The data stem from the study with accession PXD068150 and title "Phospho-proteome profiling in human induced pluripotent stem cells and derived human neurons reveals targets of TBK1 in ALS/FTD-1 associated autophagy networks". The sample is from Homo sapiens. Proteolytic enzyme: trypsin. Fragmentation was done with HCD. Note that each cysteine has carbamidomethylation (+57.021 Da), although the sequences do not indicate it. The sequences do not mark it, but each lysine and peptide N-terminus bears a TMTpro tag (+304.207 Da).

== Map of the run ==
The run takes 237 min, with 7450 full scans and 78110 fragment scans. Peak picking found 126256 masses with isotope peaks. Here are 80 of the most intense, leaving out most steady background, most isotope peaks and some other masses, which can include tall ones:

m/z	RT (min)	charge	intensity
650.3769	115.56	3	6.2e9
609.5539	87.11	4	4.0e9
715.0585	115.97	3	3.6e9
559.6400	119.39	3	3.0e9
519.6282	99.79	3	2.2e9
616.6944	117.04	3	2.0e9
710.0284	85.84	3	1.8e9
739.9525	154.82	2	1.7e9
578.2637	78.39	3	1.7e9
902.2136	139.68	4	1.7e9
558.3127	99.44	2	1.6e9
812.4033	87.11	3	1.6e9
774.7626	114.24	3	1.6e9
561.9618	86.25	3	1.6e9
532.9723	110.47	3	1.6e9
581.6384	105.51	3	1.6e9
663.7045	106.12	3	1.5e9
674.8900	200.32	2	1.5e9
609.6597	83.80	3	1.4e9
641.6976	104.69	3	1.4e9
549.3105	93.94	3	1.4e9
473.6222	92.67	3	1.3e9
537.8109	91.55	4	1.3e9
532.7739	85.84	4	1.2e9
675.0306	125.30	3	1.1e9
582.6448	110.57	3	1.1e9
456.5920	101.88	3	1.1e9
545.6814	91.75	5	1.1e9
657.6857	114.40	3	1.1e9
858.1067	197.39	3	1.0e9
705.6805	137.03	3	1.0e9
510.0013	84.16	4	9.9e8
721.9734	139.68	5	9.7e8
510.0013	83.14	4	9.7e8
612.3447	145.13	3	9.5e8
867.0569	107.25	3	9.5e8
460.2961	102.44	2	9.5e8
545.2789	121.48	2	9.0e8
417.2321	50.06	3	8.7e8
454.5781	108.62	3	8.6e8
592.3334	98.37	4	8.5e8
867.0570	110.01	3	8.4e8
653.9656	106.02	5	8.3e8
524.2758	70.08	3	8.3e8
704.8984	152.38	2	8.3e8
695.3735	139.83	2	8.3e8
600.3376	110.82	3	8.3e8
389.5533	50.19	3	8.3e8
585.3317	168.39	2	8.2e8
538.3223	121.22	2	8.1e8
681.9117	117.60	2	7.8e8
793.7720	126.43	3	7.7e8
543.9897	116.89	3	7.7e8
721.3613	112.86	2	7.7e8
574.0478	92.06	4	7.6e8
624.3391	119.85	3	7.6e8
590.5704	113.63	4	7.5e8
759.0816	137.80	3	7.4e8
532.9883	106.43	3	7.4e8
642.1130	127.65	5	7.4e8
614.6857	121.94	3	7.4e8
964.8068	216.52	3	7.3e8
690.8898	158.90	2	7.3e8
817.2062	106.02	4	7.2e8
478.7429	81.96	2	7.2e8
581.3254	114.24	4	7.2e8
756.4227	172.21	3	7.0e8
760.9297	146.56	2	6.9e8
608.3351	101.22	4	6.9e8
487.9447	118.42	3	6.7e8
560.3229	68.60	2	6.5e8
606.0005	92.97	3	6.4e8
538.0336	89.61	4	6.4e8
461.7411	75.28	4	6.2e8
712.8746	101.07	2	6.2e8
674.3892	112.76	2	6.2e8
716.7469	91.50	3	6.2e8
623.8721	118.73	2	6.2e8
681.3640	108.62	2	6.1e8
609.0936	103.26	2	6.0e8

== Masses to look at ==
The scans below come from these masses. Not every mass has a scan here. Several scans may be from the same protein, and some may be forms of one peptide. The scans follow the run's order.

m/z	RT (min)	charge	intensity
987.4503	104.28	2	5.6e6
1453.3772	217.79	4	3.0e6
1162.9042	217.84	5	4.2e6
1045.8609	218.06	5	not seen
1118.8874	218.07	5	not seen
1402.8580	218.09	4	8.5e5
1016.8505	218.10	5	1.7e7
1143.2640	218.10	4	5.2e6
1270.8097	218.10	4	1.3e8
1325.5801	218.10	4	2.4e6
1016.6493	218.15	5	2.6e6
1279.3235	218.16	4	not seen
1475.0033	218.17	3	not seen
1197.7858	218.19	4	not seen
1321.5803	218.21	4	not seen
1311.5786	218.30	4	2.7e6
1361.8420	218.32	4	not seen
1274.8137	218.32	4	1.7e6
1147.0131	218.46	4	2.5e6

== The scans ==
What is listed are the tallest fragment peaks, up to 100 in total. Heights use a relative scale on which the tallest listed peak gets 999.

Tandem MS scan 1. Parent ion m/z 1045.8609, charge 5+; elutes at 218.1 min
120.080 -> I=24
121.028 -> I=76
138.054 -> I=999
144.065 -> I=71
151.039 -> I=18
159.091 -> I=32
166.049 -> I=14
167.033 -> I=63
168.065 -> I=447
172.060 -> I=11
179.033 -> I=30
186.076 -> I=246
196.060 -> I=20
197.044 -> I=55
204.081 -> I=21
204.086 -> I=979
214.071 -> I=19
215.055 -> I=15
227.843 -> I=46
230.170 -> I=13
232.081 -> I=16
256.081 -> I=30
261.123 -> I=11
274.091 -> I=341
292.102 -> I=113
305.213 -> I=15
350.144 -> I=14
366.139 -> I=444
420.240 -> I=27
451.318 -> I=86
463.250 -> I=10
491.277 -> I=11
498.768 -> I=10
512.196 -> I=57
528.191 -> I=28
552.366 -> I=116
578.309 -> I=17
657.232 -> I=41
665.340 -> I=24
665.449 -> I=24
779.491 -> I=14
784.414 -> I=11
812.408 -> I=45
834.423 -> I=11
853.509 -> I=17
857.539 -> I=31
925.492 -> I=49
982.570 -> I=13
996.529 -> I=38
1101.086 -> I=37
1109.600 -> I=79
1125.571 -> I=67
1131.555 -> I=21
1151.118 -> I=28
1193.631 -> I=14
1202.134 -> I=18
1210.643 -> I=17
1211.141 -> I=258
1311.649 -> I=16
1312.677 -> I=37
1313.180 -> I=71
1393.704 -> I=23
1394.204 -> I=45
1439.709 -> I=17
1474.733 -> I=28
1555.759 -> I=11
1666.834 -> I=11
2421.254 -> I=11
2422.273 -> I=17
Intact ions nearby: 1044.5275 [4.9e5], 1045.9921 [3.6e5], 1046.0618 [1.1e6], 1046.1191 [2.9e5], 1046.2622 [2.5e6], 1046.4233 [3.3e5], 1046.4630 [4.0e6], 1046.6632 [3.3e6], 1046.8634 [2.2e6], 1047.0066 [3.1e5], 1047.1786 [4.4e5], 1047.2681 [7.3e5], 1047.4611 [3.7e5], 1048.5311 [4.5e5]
Candidate peptides:
1. DASSFLAEWQN[+3007.0580]ITK [strong]
Protein: Amino acid transporter heavy chain SLC3A2 (SLC3A2, P08195)
Assigned peaks: 451.32 is y1, 552.37 is y2, 665.45 is y3, 779.49 is y4, 420.24 is b1, 491.28 is b2, 578.31 is b3, 665.34 is b4, 812.41 is b5, 925.49 is b6, 996.53 is b7, 1125.57 is b8, 1311.65 is b9, 1439.71 is b10, 1666.83 is b12, 784.41 is a5, 138.05 is HexNAc fragment, 144.07 is HexNAc fragment, 168.07 is HexNAc-2H2O, 186.08 is HexNAc-H2O, 204.09 is HexNAc, 274.09 is NeuAc-H2O, 292.10 is NeuAc, 366.14 is HexHexNAc, 512.20 is HexHexNAcFuc, 528.19 is Hex2HexNAc, 657.23 is HexHexNAcNeuAc, 1109.60 is Y0^2, 1211.14 is Y1^2, 1312.68 is Y2^2, 1393.70 is Y3^2, 1474.73 is Y4^2, 1555.76 is Y5^2, 2421.25 is Y1, 120.08 is immonium F, 159.09 is immonium W, 305.21 is tag ion, 1313.18 is Y2^2+i, 1394.20 is Y3^2+i, 2422.27 is Y1+i

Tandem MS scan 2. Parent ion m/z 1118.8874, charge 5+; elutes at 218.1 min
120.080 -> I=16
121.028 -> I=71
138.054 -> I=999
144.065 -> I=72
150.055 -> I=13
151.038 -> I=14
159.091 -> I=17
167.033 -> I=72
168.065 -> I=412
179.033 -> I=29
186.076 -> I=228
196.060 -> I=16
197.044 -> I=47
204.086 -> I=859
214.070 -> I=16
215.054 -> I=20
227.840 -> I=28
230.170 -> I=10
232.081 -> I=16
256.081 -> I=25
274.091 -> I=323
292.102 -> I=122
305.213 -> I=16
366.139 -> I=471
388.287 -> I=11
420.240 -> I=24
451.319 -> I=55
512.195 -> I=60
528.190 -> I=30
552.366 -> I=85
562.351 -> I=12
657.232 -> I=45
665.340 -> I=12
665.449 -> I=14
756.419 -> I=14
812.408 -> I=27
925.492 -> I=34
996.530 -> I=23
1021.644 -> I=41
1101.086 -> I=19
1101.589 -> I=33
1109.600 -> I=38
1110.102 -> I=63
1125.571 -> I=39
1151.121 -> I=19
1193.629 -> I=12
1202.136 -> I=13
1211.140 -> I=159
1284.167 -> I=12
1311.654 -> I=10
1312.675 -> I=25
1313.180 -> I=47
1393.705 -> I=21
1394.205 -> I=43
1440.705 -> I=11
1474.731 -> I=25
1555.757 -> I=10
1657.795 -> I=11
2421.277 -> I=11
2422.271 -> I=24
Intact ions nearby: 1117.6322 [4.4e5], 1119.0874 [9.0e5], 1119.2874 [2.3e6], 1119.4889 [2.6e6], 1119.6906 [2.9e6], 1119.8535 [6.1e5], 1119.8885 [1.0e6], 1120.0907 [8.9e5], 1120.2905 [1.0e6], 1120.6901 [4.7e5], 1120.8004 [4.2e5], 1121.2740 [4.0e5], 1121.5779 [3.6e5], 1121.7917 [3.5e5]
Candidate peptides:
1. DASSFLAEWQN[+3372.1902]ITK [strong]
Protein: Amino acid transporter heavy chain SLC3A2 (SLC3A2, P08195)
Assigned peaks: 451.32 is y1, 552.37 is y2, 665.45 is y3, 420.24 is b1, 665.34 is b4, 812.41 is b5, 925.49 is b6, 996.53 is b7, 1125.57 is b8, 1311.65 is b9, 138.05 is HexNAc fragment, 144.07 is HexNAc fragment, 168.07 is HexNAc-2H2O, 186.08 is HexNAc-H2O, 204.09 is HexNAc, 274.09 is NeuAc-H2O, 292.10 is NeuAc, 366.14 is HexHexNAc, 512.20 is HexHexNAcFuc, 528.19 is Hex2HexNAc, 657.23 is HexHexNAcNeuAc, 1109.60 is Y0^2, 1211.14 is Y1^2, 1284.17 is Y1+Fuc^2, 1312.68 is Y2^2, 1393.71 is Y3^2, 1474.73 is Y4^2, 1555.76 is Y5^2, 2421.28 is Y1, 120.08 is immonium F, 159.09 is immonium W, 305.21 is tag ion, 1110.10 is Y0^2+i, 1313.18 is Y2^2+i, 1394.21 is Y3^2+i, 2422.27 is Y1+i

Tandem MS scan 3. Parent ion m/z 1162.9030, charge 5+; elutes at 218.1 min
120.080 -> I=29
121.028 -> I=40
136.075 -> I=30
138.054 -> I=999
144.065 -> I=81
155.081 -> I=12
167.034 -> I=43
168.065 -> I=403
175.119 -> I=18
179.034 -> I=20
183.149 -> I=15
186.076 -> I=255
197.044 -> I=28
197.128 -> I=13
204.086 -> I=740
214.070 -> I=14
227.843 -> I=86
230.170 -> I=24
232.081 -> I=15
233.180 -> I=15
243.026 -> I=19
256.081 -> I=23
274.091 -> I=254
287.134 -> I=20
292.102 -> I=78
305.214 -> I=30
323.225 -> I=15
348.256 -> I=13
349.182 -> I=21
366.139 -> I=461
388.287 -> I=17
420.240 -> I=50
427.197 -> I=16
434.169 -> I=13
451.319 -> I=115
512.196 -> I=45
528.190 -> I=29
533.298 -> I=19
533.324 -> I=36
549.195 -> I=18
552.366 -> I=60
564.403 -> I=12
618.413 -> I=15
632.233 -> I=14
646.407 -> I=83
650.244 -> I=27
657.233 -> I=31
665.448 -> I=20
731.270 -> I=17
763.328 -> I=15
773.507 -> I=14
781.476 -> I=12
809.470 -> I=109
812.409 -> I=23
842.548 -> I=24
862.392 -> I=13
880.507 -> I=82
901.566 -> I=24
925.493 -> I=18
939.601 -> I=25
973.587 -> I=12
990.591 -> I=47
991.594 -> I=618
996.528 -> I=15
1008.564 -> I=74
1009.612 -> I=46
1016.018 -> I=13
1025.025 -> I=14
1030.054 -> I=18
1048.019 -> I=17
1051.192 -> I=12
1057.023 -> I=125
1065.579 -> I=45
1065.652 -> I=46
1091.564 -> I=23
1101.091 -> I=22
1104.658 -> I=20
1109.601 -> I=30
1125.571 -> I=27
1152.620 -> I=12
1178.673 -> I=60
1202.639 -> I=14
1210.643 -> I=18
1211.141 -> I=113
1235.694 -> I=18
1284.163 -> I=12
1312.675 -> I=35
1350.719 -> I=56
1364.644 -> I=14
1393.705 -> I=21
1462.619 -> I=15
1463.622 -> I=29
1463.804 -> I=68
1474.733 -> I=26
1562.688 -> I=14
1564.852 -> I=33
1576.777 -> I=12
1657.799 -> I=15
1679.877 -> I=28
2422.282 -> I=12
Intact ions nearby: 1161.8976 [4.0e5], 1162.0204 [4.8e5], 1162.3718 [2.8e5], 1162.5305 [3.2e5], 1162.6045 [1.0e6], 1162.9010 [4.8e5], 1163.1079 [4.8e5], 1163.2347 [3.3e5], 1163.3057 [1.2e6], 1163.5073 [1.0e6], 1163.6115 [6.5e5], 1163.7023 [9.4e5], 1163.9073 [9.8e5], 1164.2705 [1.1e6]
Candidate peptides:
1. DASSFLAEWQNITK, glycosylated (about 3592 Da of glycan, composition uncertain) [strong]
Protein: Amino acid transporter heavy chain SLC3A2 (SLC3A2, P08195)
Assigned peaks: 451.32 is y1, 552.37 is y2, 665.45 is y3, 420.24 is b1, 812.41 is b5, 925.49 is b6, 996.53 is b7, 1125.57 is b8, 138.05 is HexNAc fragment, 144.07 is HexNAc fragment, 168.07 is HexNAc-2H2O, 186.08 is HexNAc-H2O, 204.09 is HexNAc, 274.09 is NeuAc-H2O, 292.10 is NeuAc, 366.14 is HexHexNAc, 512.20 is HexHexNAcFuc, 528.19 is Hex2HexNAc, 657.23 is HexHexNAcNeuAc, 1109.60 is Y0^2, 1211.14 is Y1^2, 1284.16 is Y1+Fuc^2, 1312.68 is Y2^2, 1393.71 is Y3^2, 1474.73 is Y4^2, 120.08 is immonium F, 305.21 is tag ion

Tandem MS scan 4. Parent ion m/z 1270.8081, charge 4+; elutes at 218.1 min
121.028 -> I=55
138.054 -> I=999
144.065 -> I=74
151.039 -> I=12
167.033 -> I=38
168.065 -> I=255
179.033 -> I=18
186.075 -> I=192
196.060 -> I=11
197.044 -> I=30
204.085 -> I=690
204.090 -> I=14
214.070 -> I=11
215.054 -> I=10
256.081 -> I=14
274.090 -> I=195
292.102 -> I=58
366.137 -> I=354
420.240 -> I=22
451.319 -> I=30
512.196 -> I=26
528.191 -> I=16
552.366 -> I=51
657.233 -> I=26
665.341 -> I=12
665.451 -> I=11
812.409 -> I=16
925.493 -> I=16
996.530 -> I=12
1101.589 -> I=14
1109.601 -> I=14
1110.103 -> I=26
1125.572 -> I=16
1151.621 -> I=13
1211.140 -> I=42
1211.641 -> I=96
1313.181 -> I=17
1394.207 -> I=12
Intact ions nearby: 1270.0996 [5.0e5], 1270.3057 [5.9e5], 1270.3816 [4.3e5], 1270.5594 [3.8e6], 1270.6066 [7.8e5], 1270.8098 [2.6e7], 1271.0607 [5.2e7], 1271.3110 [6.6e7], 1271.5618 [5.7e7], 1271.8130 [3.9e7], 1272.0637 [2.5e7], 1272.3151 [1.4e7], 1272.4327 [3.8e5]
Candidate peptides:
1. DASSFLAEWQNITK plus an N-glycan near 2862 Da; its composition is open [strong]
Protein: Amino acid transporter heavy chain SLC3A2 (SLC3A2, P08195)
Assigned peaks: 451.32 is y1, 552.37 is y2, 665.45 is y3, 420.24 is b1, 665.34 is b4, 812.41 is b5, 925.49 is b6, 996.53 is b7, 1125.57 is b8, 138.05 is HexNAc fragment, 144.07 is HexNAc fragment, 168.07 is HexNAc-2H2O, 186.08 is HexNAc-H2O, 204.09 is HexNAc, 274.09 is NeuAc-H2O, 292.10 is NeuAc, 366.14 is HexHexNAc, 512.20 is HexHexNAcFuc, 528.19 is Hex2HexNAc, 657.23 is HexHexNAcNeuAc, 1109.60 is Y0^2, 1211.14 is Y1^2, 1110.10 is Y0^2+i, 1211.64 is Y1^2+i

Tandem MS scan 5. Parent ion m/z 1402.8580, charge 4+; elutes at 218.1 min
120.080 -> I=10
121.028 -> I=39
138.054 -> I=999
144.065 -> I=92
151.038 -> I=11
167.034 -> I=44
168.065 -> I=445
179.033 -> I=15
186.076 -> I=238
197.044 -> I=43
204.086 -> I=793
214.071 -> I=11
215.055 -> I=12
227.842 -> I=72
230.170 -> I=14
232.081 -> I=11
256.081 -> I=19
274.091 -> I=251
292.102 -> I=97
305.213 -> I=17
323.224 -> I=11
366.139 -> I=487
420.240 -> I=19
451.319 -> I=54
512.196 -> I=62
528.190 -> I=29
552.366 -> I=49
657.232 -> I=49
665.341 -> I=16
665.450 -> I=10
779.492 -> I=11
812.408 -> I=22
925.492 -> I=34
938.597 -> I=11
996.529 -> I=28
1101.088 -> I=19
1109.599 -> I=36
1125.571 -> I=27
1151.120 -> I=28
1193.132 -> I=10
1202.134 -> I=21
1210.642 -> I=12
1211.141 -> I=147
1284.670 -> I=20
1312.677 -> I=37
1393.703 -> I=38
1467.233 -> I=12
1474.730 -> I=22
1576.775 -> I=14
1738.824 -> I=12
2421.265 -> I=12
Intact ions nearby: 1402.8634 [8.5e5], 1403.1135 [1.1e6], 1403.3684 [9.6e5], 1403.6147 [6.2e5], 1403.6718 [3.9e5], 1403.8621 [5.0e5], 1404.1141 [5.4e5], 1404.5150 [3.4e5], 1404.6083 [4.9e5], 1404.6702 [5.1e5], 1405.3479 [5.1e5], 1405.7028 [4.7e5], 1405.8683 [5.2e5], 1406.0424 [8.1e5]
Candidate peptides:
1. DASSFLAEWQNITK with an N-glycan of about 3389 Da, composition not settled, taking the precursor as the M+1 isotope peak [strong]
Protein: Amino acid transporter heavy chain SLC3A2 (SLC3A2, P08195)
Assigned peaks: 451.32 is y1, 552.37 is y2, 665.45 is y3, 779.49 is y4, 420.24 is b1, 665.34 is b4, 812.41 is b5, 925.49 is b6, 996.53 is b7, 1125.57 is b8, 138.05 is HexNAc fragment, 144.07 is HexNAc fragment, 168.07 is HexNAc-2H2O, 186.08 is HexNAc-H2O, 204.09 is HexNAc, 274.09 is NeuAc-H2O, 292.10 is NeuAc, 366.14 is HexHexNAc, 512.20 is HexHexNAcFuc, 528.19 is Hex2HexNAc, 657.23 is HexHexNAcNeuAc, 1109.60 is Y0^2, 1211.14 is Y1^2, 1312.68 is Y2^2, 1393.70 is Y3^2, 1474.73 is Y4^2, 2421.27 is Y1, 120.08 is immonium F, 305.21 is tag ion

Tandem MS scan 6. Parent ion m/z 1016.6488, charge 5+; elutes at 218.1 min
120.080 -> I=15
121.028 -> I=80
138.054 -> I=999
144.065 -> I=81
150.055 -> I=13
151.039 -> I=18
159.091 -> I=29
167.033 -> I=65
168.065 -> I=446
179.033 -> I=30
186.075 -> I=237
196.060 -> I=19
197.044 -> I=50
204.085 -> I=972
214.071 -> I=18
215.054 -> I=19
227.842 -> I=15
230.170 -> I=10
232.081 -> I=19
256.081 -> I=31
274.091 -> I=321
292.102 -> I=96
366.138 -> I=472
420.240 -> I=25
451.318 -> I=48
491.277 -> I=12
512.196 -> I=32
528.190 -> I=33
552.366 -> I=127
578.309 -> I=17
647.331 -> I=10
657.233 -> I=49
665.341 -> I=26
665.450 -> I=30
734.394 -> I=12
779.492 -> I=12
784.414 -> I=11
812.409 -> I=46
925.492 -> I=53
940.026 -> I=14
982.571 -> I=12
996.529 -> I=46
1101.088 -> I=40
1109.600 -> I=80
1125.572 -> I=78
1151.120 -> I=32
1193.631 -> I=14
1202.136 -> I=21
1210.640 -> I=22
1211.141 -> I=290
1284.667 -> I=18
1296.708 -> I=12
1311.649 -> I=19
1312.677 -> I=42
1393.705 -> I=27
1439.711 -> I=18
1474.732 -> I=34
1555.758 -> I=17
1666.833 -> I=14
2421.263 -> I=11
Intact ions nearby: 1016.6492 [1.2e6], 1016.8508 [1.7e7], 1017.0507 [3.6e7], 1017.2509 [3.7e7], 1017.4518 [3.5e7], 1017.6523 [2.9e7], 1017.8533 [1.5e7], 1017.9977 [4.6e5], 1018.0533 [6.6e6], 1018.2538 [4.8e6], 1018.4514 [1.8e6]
Candidate peptides:
1. DASSFLAEWQNITK plus an N-glycan near 2861 Da; its composition is open [strong]
Protein: Amino acid transporter heavy chain SLC3A2 (SLC3A2, P08195)
Assigned peaks: 451.32 is y1, 552.37 is y2, 665.45 is y3, 779.49 is y4, 420.24 is b1, 491.28 is b2, 578.31 is b3, 665.34 is b4, 812.41 is b5, 925.49 is b6, 996.53 is b7, 1125.57 is b8, 1311.65 is b9, 1439.71 is b10, 1666.83 is b12, 647.33 is b4-18, 784.41 is a5, 138.05 is HexNAc fragment, 144.07 is HexNAc fragment, 168.07 is HexNAc-2H2O, 186.08 is HexNAc-H2O, 204.09 is HexNAc, 274.09 is NeuAc-H2O, 292.10 is NeuAc, 366.14 is HexHexNAc, 528.19 is Hex2HexNAc, 657.23 is HexHexNAcNeuAc, 1109.60 is Y0^2, 1211.14 is Y1^2, 1312.68 is Y2^2, 1393.71 is Y3^2, 1474.73 is Y4^2, 1555.76 is Y5^2, 2421.26 is Y1, 120.08 is immonium F, 159.09 is immonium W

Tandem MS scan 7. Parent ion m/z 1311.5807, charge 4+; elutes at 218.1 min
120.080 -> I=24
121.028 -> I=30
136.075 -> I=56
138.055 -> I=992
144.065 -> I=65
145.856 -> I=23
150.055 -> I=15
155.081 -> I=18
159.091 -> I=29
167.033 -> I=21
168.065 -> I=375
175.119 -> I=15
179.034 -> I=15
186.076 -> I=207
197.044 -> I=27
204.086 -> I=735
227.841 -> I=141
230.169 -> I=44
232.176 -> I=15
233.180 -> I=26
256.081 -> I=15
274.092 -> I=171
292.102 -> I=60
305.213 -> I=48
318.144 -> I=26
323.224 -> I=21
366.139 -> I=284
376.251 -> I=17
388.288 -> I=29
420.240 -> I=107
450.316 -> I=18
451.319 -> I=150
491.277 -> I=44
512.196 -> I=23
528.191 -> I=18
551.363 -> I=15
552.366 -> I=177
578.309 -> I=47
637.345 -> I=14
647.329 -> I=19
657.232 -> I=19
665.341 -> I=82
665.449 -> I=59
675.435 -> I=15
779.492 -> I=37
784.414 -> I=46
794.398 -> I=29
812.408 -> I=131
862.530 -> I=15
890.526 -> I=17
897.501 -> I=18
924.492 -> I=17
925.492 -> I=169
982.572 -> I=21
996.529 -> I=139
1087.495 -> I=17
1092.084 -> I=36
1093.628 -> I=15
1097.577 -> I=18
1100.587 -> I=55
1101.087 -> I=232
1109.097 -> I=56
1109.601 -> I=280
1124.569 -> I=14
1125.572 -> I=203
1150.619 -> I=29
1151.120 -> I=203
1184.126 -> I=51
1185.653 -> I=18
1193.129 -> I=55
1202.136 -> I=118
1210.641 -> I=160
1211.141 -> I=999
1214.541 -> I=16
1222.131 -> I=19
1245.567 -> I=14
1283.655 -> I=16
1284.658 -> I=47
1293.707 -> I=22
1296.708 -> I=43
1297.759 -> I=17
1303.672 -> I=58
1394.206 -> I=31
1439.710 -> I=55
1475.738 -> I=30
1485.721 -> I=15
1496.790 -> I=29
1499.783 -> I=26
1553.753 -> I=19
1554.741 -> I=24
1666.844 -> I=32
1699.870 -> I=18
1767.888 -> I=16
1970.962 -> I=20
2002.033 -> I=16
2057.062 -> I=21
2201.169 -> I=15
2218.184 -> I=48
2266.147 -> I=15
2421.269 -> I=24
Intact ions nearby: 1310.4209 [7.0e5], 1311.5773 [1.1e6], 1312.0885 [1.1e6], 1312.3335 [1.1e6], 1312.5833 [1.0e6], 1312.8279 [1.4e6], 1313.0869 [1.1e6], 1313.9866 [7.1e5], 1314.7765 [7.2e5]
Candidate peptides:
1. DASSFLAEWQNITK carrying about 3024 Da of N-glycan of unsettled composition, taking the precursor as the M+1 isotope peak [strong]
Protein: Amino acid transporter heavy chain SLC3A2 (SLC3A2, P08195)
Assigned peaks: 451.32 is y1, 552.37 is y2, 665.45 is y3, 779.49 is y4, 1093.63 is y6, 1293.71 is y8, 420.24 is b1, 491.28 is b2, 578.31 is b3, 665.34 is b4, 812.41 is b5, 925.49 is b6, 996.53 is b7, 1125.57 is b8, 1439.71 is b10, 1553.75 is b11, 1666.84 is b12, 1767.89 is b13, 890.53 is y5-17, 647.33 is b4-18, 794.40 is b5-18, 637.35 is a4, 784.41 is a5, 897.50 is a6, 1097.58 is a8, 138.06 is HexNAc fragment, 144.07 is HexNAc fragment, 168.07 is HexNAc-2H2O, 186.08 is HexNAc-H2O, 204.09 is HexNAc, 274.09 is NeuAc-H2O, 292.10 is NeuAc, 366.14 is HexHexNAc, 512.20 is HexHexNAcFuc, 528.19 is Hex2HexNAc, 657.23 is HexHexNAcNeuAc, 1109.60 is Y0^2, 1211.14 is Y1^2, 2218.18 is Y0, 2421.27 is Y1, 120.08 is immonium F, 159.09 is immonium W, 305.21 is tag ion

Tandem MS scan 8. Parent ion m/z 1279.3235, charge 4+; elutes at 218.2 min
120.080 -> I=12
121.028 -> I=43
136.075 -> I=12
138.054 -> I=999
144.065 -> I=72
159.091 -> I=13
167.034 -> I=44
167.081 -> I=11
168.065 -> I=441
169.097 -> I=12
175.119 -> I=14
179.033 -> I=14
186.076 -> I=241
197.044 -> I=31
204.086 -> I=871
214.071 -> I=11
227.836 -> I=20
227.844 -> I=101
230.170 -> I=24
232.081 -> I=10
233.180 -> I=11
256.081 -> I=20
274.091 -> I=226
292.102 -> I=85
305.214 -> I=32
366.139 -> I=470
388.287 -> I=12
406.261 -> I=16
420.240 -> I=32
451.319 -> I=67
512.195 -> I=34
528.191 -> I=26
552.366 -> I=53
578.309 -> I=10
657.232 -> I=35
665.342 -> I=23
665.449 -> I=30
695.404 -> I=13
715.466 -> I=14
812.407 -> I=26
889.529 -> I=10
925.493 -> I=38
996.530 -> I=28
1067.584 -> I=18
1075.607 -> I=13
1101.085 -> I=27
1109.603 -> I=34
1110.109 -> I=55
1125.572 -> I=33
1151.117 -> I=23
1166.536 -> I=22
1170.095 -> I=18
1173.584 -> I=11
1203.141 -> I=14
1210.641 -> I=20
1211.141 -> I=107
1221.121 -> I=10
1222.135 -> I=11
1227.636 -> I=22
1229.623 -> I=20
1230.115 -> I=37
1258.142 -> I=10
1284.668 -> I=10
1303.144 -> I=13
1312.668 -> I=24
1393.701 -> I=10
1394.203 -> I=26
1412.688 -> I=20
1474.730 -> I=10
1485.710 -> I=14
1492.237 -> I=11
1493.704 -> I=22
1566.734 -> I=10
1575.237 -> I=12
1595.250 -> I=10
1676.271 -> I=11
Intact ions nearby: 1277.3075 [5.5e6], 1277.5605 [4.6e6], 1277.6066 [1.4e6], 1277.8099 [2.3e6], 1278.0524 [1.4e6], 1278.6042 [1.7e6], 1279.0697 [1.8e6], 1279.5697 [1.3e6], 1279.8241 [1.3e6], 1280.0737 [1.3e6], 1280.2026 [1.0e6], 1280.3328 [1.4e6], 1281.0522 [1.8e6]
Candidate peptides:
1. DASSFLAEWQNITK plus an N-glycan near 2895 Da; its composition is open, taking the precursor as the M+1 isotope peak [strong]
Protein: Amino acid transporter heavy chain SLC3A2 (SLC3A2, P08195)
Assigned peaks: 451.32 is y1, 552.37 is y2, 665.45 is y3, 420.24 is b1, 578.31 is b3, 665.34 is b4, 812.41 is b5, 925.49 is b6, 996.53 is b7, 1125.57 is b8, 138.05 is HexNAc fragment, 144.07 is HexNAc fragment, 168.07 is HexNAc-2H2O, 186.08 is HexNAc-H2O, 204.09 is HexNAc, 274.09 is NeuAc-H2O, 292.10 is NeuAc, 366.14 is HexHexNAc, 512.20 is HexHexNAcFuc, 528.19 is Hex2HexNAc, 657.23 is HexHexNAcNeuAc, 1109.60 is Y0^2, 1211.14 is Y1^2, 1312.67 is Y2^2, 1393.70 is Y3^2, 1474.73 is Y4^2, 120.08 is immonium F, 159.09 is immonium W, 305.21 is tag ion, 1110.11 is Y0^2+i, 1394.20 is Y3^2+i

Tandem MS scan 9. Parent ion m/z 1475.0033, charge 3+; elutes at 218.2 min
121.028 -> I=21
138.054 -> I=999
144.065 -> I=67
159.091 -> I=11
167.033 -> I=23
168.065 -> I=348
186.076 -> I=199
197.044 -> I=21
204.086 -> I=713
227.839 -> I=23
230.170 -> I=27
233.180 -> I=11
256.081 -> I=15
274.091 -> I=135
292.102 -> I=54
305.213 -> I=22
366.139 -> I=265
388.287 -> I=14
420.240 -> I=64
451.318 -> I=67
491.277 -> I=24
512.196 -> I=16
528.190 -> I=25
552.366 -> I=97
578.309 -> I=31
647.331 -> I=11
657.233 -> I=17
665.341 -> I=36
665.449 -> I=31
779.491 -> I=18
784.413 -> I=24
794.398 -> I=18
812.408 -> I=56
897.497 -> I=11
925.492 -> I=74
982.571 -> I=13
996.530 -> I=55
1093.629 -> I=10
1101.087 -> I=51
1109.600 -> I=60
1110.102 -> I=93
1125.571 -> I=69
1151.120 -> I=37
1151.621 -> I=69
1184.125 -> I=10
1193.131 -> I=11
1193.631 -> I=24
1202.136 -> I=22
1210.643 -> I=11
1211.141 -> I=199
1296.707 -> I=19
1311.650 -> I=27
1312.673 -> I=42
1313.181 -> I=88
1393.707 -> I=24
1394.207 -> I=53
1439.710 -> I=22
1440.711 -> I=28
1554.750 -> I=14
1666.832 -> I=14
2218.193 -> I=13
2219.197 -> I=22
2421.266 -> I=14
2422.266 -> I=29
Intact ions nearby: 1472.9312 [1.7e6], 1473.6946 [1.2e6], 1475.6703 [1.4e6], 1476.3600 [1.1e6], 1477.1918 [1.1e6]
Candidate peptides:
1. DASSFLAEWQNITK, glycosylated (about 2205 Da of glycan, composition uncertain) [strong]
Protein: Amino acid transporter heavy chain SLC3A2 (SLC3A2, P08195)
Assigned peaks: 451.32 is y1, 552.37 is y2, 665.45 is y3, 779.49 is y4, 1093.63 is y6, 420.24 is b1, 491.28 is b2, 578.31 is b3, 665.34 is b4, 812.41 is b5, 925.49 is b6, 996.53 is b7, 1125.57 is b8, 1311.65 is b9, 1439.71 is b10, 1666.83 is b12, 647.33 is b4-18, 794.40 is b5-18, 784.41 is a5, 897.50 is a6, 138.05 is HexNAc fragment, 144.07 is HexNAc fragment, 168.07 is HexNAc-2H2O, 186.08 is HexNAc-H2O, 204.09 is HexNAc, 274.09 is NeuAc-H2O, 292.10 is NeuAc, 366.14 is HexHexNAc, 528.19 is Hex2HexNAc, 657.23 is HexHexNAcNeuAc, 1109.60 is Y0^2, 1211.14 is Y1^2, 1312.67 is Y2^2, 1393.71 is Y3^2, 2218.19 is Y0, 2421.27 is Y1, 159.09 is immonium W, 305.21 is tag ion, 1110.10 is Y0^2+i, 1313.18 is Y2^2+i, 1394.21 is Y3^2+i, 1440.71 is b10+i, 2219.20 is Y0+i, 2422.27 is Y1+i

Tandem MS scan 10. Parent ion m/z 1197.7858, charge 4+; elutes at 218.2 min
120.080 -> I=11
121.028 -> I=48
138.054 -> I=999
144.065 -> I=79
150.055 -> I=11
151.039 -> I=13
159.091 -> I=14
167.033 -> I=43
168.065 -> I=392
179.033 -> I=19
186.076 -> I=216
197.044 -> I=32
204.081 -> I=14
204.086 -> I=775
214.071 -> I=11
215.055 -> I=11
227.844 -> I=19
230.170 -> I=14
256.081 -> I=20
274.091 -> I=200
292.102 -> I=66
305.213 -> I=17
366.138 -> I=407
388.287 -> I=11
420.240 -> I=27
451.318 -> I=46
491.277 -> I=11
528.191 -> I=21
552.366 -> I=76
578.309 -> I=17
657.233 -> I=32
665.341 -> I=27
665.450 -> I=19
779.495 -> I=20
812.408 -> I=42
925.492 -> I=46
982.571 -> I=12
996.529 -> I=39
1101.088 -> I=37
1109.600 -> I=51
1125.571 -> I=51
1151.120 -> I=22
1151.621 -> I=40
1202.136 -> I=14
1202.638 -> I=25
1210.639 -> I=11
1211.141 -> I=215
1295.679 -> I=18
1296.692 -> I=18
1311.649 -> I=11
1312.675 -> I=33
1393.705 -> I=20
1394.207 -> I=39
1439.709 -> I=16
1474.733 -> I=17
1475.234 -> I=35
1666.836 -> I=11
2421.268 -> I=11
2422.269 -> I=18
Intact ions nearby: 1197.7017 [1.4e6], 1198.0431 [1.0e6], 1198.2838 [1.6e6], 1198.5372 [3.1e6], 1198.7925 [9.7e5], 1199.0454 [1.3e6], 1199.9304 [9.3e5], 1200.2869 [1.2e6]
Candidate peptides:
1. DASSFLAEWQN[+2569.9046]ITK [strong]
Protein: Amino acid transporter heavy chain SLC3A2 (SLC3A2, P08195)
Assigned peaks: 451.32 is y1, 552.37 is y2, 665.45 is y3, 779.50 is y4, 420.24 is b1, 491.28 is b2, 578.31 is b3, 665.34 is b4, 812.41 is b5, 925.49 is b6, 996.53 is b7, 1125.57 is b8, 1311.65 is b9, 1439.71 is b10, 1666.84 is b12, 138.05 is HexNAc fragment, 144.07 is HexNAc fragment, 168.07 is HexNAc-2H2O, 186.08 is HexNAc-H2O, 204.09 is HexNAc, 274.09 is NeuAc-H2O, 292.10 is NeuAc, 366.14 is HexHexNAc, 528.19 is Hex2HexNAc, 657.23 is HexHexNAcNeuAc, 1109.60 is Y0^2, 1211.14 is Y1^2, 1312.68 is Y2^2, 1393.71 is Y3^2, 1474.73 is Y4^2, 2421.27 is Y1, 120.08 is immonium F, 159.09 is immonium W, 305.21 is tag ion, 1394.21 is Y3^2+i, 1475.23 is Y4^2+i, 2422.27 is Y1+i

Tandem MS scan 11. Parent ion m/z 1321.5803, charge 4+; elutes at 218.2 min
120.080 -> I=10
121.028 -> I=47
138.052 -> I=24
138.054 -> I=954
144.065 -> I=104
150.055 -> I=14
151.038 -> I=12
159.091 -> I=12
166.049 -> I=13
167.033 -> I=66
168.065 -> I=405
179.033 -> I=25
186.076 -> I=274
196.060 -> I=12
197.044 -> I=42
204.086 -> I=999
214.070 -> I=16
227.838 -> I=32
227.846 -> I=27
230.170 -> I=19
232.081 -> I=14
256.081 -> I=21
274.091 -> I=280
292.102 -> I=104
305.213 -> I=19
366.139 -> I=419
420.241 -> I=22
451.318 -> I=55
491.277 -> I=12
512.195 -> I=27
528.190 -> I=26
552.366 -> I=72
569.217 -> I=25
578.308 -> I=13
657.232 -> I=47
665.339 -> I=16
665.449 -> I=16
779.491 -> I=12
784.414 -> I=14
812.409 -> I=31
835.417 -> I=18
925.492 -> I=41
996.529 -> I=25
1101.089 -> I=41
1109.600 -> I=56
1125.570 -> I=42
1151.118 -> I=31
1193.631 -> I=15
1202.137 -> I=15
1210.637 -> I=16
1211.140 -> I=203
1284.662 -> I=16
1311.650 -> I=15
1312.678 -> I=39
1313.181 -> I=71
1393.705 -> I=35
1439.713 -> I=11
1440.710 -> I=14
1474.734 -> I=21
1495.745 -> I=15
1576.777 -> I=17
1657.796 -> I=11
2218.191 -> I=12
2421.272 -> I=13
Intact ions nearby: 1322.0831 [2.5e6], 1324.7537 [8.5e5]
Candidate peptides:
1. DASSFLAEWQNITK carrying about 3065 Da of N-glycan of unsettled composition [strong]
Protein: Amino acid transporter heavy chain SLC3A2 (SLC3A2, P08195)
Assigned peaks: 451.32 is y1, 552.37 is y2, 665.45 is y3, 779.49 is y4, 420.24 is b1, 491.28 is b2, 578.31 is b3, 665.34 is b4, 812.41 is b5, 925.49 is b6, 996.53 is b7, 1125.57 is b8, 1311.65 is b9, 1439.71 is b10, 784.41 is a5, 138.05 is HexNAc fragment, 144.07 is HexNAc fragment, 168.07 is HexNAc-2H2O, 186.08 is HexNAc-H2O, 204.09 is HexNAc, 274.09 is NeuAc-H2O, 292.10 is NeuAc, 366.14 is HexHexNAc, 512.20 is HexHexNAcFuc, 528.19 is Hex2HexNAc, 657.23 is HexHexNAcNeuAc, 1109.60 is Y0^2, 1211.14 is Y1^2, 1312.68 is Y2^2, 1393.71 is Y3^2, 1474.73 is Y4^2, 2218.19 is Y0, 2421.27 is Y1, 120.08 is immonium F, 159.09 is immonium W, 305.21 is tag ion, 1313.18 is Y2^2+i, 1440.71 is b10+i

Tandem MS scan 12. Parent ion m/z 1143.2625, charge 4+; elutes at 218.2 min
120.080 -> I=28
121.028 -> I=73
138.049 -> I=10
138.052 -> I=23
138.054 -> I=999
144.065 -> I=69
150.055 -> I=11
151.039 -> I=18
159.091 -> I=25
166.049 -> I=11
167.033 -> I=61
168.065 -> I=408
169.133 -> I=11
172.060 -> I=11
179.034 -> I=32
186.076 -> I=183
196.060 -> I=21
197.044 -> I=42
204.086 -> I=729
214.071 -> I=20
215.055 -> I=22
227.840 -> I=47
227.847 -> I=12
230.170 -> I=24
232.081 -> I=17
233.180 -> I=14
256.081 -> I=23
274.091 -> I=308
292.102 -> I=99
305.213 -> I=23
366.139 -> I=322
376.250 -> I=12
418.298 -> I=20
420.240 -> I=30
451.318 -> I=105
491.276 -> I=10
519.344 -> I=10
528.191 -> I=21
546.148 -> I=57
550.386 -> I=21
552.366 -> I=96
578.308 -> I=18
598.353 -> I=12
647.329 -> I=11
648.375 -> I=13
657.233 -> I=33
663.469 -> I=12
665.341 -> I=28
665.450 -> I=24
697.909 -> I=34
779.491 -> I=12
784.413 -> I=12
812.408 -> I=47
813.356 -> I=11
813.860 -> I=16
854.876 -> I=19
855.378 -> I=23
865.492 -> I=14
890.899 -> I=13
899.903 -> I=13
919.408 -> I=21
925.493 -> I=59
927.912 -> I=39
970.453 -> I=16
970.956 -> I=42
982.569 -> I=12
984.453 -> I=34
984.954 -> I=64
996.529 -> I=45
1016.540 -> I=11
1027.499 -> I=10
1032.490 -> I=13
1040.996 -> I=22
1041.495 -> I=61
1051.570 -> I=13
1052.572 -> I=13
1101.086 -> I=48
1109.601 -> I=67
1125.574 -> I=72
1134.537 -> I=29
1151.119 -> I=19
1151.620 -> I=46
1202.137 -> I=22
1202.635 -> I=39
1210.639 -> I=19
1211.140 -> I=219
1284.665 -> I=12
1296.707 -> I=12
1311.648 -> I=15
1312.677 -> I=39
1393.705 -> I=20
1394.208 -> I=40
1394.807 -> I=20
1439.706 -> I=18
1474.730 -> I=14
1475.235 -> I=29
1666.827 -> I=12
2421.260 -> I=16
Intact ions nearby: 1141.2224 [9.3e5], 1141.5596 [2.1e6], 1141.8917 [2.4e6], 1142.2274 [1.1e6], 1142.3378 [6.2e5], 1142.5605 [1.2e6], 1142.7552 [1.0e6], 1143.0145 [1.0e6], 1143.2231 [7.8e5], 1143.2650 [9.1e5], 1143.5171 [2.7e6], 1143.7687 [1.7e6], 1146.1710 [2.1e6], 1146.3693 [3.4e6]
Candidate peptides:
1. DASSFLAEWQNITK, glycosylated (about 2352 Da of glycan, composition uncertain) [strong]
Protein: Amino acid transporter heavy chain SLC3A2 (SLC3A2, P08195)
Assigned peaks: 451.32 is y1, 552.37 is y2, 665.45 is y3, 779.49 is y4, 420.24 is b1, 491.28 is b2, 578.31 is b3, 665.34 is b4, 812.41 is b5, 925.49 is b6, 996.53 is b7, 1125.57 is b8, 1311.65 is b9, 1439.71 is b10, 1666.83 is b12, 647.33 is b4-18, 784.41 is a5, 138.05 is HexNAc fragment, 144.07 is HexNAc fragment, 168.07 is HexNAc-2H2O, 186.08 is HexNAc-H2O, 204.09 is HexNAc, 274.09 is NeuAc-H2O, 292.10 is NeuAc, 366.14 is HexHexNAc, 528.19 is Hex2HexNAc, 657.23 is HexHexNAcNeuAc, 1109.60 is Y0^2, 1211.14 is Y1^2, 1312.68 is Y2^2, 1393.71 is Y3^2, 1474.73 is Y4^2, 2421.26 is Y1, 120.08 is immonium F, 159.09 is immonium W, 305.21 is tag ion, 1394.21 is Y3^2+i, 1475.24 is Y4^2+i

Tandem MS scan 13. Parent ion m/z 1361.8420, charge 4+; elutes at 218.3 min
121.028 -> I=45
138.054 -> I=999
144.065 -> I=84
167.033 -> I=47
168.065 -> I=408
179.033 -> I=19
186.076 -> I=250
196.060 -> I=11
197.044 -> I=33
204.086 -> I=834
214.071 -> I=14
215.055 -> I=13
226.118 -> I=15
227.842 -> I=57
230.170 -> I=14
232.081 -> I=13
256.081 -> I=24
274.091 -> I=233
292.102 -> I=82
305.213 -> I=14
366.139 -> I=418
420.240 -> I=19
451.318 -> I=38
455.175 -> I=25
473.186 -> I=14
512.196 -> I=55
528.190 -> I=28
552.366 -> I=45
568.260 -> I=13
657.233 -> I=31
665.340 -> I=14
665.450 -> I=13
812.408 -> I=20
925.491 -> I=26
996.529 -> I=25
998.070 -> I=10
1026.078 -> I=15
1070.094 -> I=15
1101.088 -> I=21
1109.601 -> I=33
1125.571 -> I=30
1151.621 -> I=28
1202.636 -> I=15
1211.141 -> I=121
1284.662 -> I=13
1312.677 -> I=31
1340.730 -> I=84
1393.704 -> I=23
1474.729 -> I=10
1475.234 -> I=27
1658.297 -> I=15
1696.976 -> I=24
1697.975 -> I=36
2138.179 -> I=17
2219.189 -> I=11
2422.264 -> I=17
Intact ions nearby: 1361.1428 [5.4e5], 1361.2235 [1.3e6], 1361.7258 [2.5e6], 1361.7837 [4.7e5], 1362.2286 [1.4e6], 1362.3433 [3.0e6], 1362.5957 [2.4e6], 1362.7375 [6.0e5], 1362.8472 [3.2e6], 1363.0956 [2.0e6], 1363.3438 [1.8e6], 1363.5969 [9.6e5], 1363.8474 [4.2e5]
Candidate peptides:
1. DASSFLAEWQNITK carrying about 3226 Da of N-glycan of unsettled composition [strong]
Protein: Amino acid transporter heavy chain SLC3A2 (SLC3A2, P08195)
Assigned peaks: 451.32 is y1, 552.37 is y2, 665.45 is y3, 420.24 is b1, 665.34 is b4, 812.41 is b5, 925.49 is b6, 996.53 is b7, 1125.57 is b8, 138.05 is HexNAc fragment, 144.07 is HexNAc fragment, 168.07 is HexNAc-2H2O, 186.08 is HexNAc-H2O, 204.09 is HexNAc, 274.09 is NeuAc-H2O, 292.10 is NeuAc, 366.14 is HexHexNAc, 528.19 is Hex2HexNAc, 657.23 is HexHexNAcNeuAc, 1109.60 is Y0^2, 1211.14 is Y1^2, 1312.68 is Y2^2, 1393.70 is Y3^2, 1474.73 is Y4^2, 305.21 is tag ion, 1475.23 is Y4^2+i

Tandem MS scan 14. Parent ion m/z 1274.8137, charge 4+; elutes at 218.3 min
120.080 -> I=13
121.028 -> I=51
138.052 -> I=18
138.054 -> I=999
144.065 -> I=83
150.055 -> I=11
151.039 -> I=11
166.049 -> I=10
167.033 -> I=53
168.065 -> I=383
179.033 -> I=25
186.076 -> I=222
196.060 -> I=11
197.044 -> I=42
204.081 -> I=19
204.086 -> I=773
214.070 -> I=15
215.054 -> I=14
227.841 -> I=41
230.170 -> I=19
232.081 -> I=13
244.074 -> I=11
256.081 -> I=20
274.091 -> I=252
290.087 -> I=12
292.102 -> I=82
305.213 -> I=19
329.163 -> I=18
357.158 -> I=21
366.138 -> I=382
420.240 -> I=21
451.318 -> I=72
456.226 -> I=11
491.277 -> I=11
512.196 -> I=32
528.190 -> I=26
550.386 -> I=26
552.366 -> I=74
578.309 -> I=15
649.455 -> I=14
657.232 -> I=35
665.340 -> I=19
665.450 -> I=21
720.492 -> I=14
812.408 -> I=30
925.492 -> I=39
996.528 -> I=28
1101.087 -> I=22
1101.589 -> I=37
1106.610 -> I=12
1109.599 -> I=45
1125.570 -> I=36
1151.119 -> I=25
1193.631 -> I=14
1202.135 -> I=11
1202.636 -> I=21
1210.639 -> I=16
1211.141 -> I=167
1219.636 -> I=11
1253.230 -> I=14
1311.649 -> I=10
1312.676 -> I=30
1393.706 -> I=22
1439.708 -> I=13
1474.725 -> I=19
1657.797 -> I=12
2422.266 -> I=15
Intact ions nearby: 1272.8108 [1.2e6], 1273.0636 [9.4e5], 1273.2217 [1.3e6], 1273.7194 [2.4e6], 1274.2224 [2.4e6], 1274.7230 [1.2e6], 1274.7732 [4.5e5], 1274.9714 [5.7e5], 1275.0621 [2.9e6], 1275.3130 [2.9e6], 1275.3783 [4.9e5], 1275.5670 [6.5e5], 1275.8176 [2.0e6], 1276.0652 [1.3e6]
Candidate peptides:
1. DASSFLAEWQN[+2878.0154]ITK [strong]
Protein: Amino acid transporter heavy chain SLC3A2 (SLC3A2, P08195)
Assigned peaks: 451.32 is y1, 552.37 is y2, 665.45 is y3, 420.24 is b1, 491.28 is b2, 578.31 is b3, 665.34 is b4, 812.41 is b5, 925.49 is b6, 996.53 is b7, 1125.57 is b8, 1311.65 is b9, 1439.71 is b10, 138.05 is HexNAc fragment, 144.07 is HexNAc fragment, 168.07 is HexNAc-2H2O, 186.08 is HexNAc-H2O, 204.09 is HexNAc, 274.09 is NeuAc-H2O, 292.10 is NeuAc, 366.14 is HexHexNAc, 512.20 is HexHexNAcFuc, 528.19 is Hex2HexNAc, 657.23 is HexHexNAcNeuAc, 1109.60 is Y0^2, 1211.14 is Y1^2, 1312.68 is Y2^2, 1393.71 is Y3^2, 1474.73 is Y4^2, 120.08 is immonium F, 305.21 is tag ion

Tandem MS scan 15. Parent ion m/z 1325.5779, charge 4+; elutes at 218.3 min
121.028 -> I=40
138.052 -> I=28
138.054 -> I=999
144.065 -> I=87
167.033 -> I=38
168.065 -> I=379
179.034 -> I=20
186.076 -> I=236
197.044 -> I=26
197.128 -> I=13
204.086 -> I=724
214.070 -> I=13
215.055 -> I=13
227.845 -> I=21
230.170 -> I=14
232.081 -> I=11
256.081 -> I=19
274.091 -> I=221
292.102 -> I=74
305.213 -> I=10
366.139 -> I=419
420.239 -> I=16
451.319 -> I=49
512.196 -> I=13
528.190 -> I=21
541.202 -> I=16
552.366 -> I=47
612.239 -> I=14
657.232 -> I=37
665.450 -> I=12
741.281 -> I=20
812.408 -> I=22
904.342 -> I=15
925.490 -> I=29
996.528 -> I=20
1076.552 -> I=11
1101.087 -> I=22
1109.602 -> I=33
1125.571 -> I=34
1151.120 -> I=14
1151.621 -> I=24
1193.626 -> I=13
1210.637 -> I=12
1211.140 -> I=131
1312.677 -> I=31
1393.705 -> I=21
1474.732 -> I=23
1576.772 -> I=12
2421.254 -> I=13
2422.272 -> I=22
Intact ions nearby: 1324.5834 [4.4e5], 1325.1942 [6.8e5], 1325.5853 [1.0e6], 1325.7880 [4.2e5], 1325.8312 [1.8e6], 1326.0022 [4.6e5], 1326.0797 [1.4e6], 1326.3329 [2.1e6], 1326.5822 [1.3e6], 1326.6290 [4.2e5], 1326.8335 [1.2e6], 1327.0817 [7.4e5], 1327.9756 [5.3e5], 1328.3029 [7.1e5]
Candidate peptides:
1. DASSFLAEWQN[+3081.0947]ITK [strong]
Protein: Amino acid transporter heavy chain SLC3A2 (SLC3A2, P08195)
Assigned peaks: 451.32 is y1, 552.37 is y2, 665.45 is y3, 420.24 is b1, 812.41 is b5, 925.49 is b6, 996.53 is b7, 1125.57 is b8, 138.05 is HexNAc fragment, 144.07 is HexNAc fragment, 168.07 is HexNAc-2H2O, 186.08 is HexNAc-H2O, 204.09 is HexNAc, 274.09 is NeuAc-H2O, 292.10 is NeuAc, 366.14 is HexHexNAc, 512.20 is HexHexNAcFuc, 528.19 is Hex2HexNAc, 657.23 is HexHexNAcNeuAc, 1109.60 is Y0^2, 1211.14 is Y1^2, 1312.68 is Y2^2, 1393.71 is Y3^2, 1474.73 is Y4^2, 2421.25 is Y1, 305.21 is tag ion, 2422.27 is Y1+i

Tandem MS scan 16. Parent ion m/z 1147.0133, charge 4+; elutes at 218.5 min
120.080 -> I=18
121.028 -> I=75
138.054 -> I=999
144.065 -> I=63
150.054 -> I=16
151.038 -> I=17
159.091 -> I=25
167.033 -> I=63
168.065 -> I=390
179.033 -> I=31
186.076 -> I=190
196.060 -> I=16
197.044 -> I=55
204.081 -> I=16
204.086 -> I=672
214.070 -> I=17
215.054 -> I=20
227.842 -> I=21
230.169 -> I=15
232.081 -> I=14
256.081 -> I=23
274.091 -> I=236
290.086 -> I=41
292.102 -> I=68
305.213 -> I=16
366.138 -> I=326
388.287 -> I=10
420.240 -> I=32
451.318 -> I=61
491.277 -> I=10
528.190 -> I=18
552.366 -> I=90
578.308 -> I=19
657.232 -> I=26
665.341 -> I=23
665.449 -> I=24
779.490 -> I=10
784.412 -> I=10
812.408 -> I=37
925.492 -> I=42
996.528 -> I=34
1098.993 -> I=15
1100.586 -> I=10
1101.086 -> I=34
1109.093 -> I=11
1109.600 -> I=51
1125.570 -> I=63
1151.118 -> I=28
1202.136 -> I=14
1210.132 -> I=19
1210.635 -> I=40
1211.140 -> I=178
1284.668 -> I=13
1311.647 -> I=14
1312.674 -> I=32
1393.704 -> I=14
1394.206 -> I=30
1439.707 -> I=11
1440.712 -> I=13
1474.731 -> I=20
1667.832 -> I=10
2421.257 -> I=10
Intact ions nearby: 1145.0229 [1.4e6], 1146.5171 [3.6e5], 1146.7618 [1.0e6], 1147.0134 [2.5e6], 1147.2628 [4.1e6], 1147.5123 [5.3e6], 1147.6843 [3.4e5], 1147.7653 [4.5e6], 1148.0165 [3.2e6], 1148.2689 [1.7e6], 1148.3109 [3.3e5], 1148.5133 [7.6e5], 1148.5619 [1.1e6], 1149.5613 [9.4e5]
Candidate peptides:
1. DASSFLAEWQN[+2366.8253]ITK [strong]
Protein: Amino acid transporter heavy chain SLC3A2 (SLC3A2, P08195)
Assigned peaks: 451.32 is y1, 552.37 is y2, 665.45 is y3, 779.49 is y4, 420.24 is b1, 491.28 is b2, 578.31 is b3, 665.34 is b4, 812.41 is b5, 925.49 is b6, 996.53 is b7, 1125.57 is b8, 1311.65 is b9, 1439.71 is b10, 784.41 is a5, 138.05 is HexNAc fragment, 144.07 is HexNAc fragment, 168.07 is HexNAc-2H2O, 186.08 is HexNAc-H2O, 204.09 is HexNAc, 274.09 is NeuAc-H2O, 292.10 is NeuAc, 366.14 is HexHexNAc, 528.19 is Hex2HexNAc, 657.23 is HexHexNAcNeuAc, 1109.60 is Y0^2, 1211.14 is Y1^2, 1312.67 is Y2^2, 1393.70 is Y3^2, 1474.73 is Y4^2, 2421.26 is Y1, 120.08 is immonium F, 159.09 is immonium W, 305.21 is tag ion, 1394.21 is Y3^2+i, 1440.71 is b10+i

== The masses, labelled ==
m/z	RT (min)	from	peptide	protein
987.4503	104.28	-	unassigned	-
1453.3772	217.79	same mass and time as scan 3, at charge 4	DASSFLAEWQNITK plus an N-glycan near 3592 Da; its composition is open	SLC3A2
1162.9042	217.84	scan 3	DASSFLAEWQNITK plus an N-glycan near 3592 Da; its composition is open	SLC3A2
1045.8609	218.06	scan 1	DASSFLAEWQN[+3007.0580]ITK	SLC3A2
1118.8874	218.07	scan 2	DASSFLAEWQN[+3372.1902]ITK	SLC3A2
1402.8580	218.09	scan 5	DASSFLAEWQNITK plus an N-glycan near 3389 Da; its composition is open, taking the precursor as the M+1 isotope peak	SLC3A2
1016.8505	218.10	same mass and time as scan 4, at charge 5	DASSFLAEWQNITK carrying about 2862 Da of N-glycan of unsettled composition	SLC3A2
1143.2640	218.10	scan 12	DASSFLAEWQNITK, glycosylated (about 2352 Da of glycan, composition uncertain)	SLC3A2
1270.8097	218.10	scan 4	DASSFLAEWQNITK, glycosylated (about 2862 Da of glycan, composition uncertain)	SLC3A2
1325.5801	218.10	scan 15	DASSFLAEWQN[+3081.0947]ITK	SLC3A2
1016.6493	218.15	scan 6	DASSFLAEWQNITK plus an N-glycan near 2861 Da; its composition is open	SLC3A2
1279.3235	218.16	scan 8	DASSFLAEWQNITK, glycosylated (about 2895 Da of glycan, composition uncertain), taking the precursor as the M+1 isotope peak	SLC3A2
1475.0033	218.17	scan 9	DASSFLAEWQNITK, glycosylated (about 2205 Da of glycan, composition uncertain)	SLC3A2
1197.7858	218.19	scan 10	DASSFLAEWQN[+2569.9046]ITK	SLC3A2
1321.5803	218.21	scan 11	DASSFLAEWQNITK with an N-glycan of about 3065 Da, composition not settled	SLC3A2
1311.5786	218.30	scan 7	DASSFLAEWQNITK, glycosylated (about 3024 Da of glycan, composition uncertain), taking the precursor as the M+1 isotope peak	SLC3A2
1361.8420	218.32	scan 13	DASSFLAEWQNITK with an N-glycan of about 3226 Da, composition not settled	SLC3A2
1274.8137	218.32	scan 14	DASSFLAEWQN[+2878.0154]ITK	SLC3A2
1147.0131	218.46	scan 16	DASSFLAEWQN[+2366.8253]ITK	SLC3A2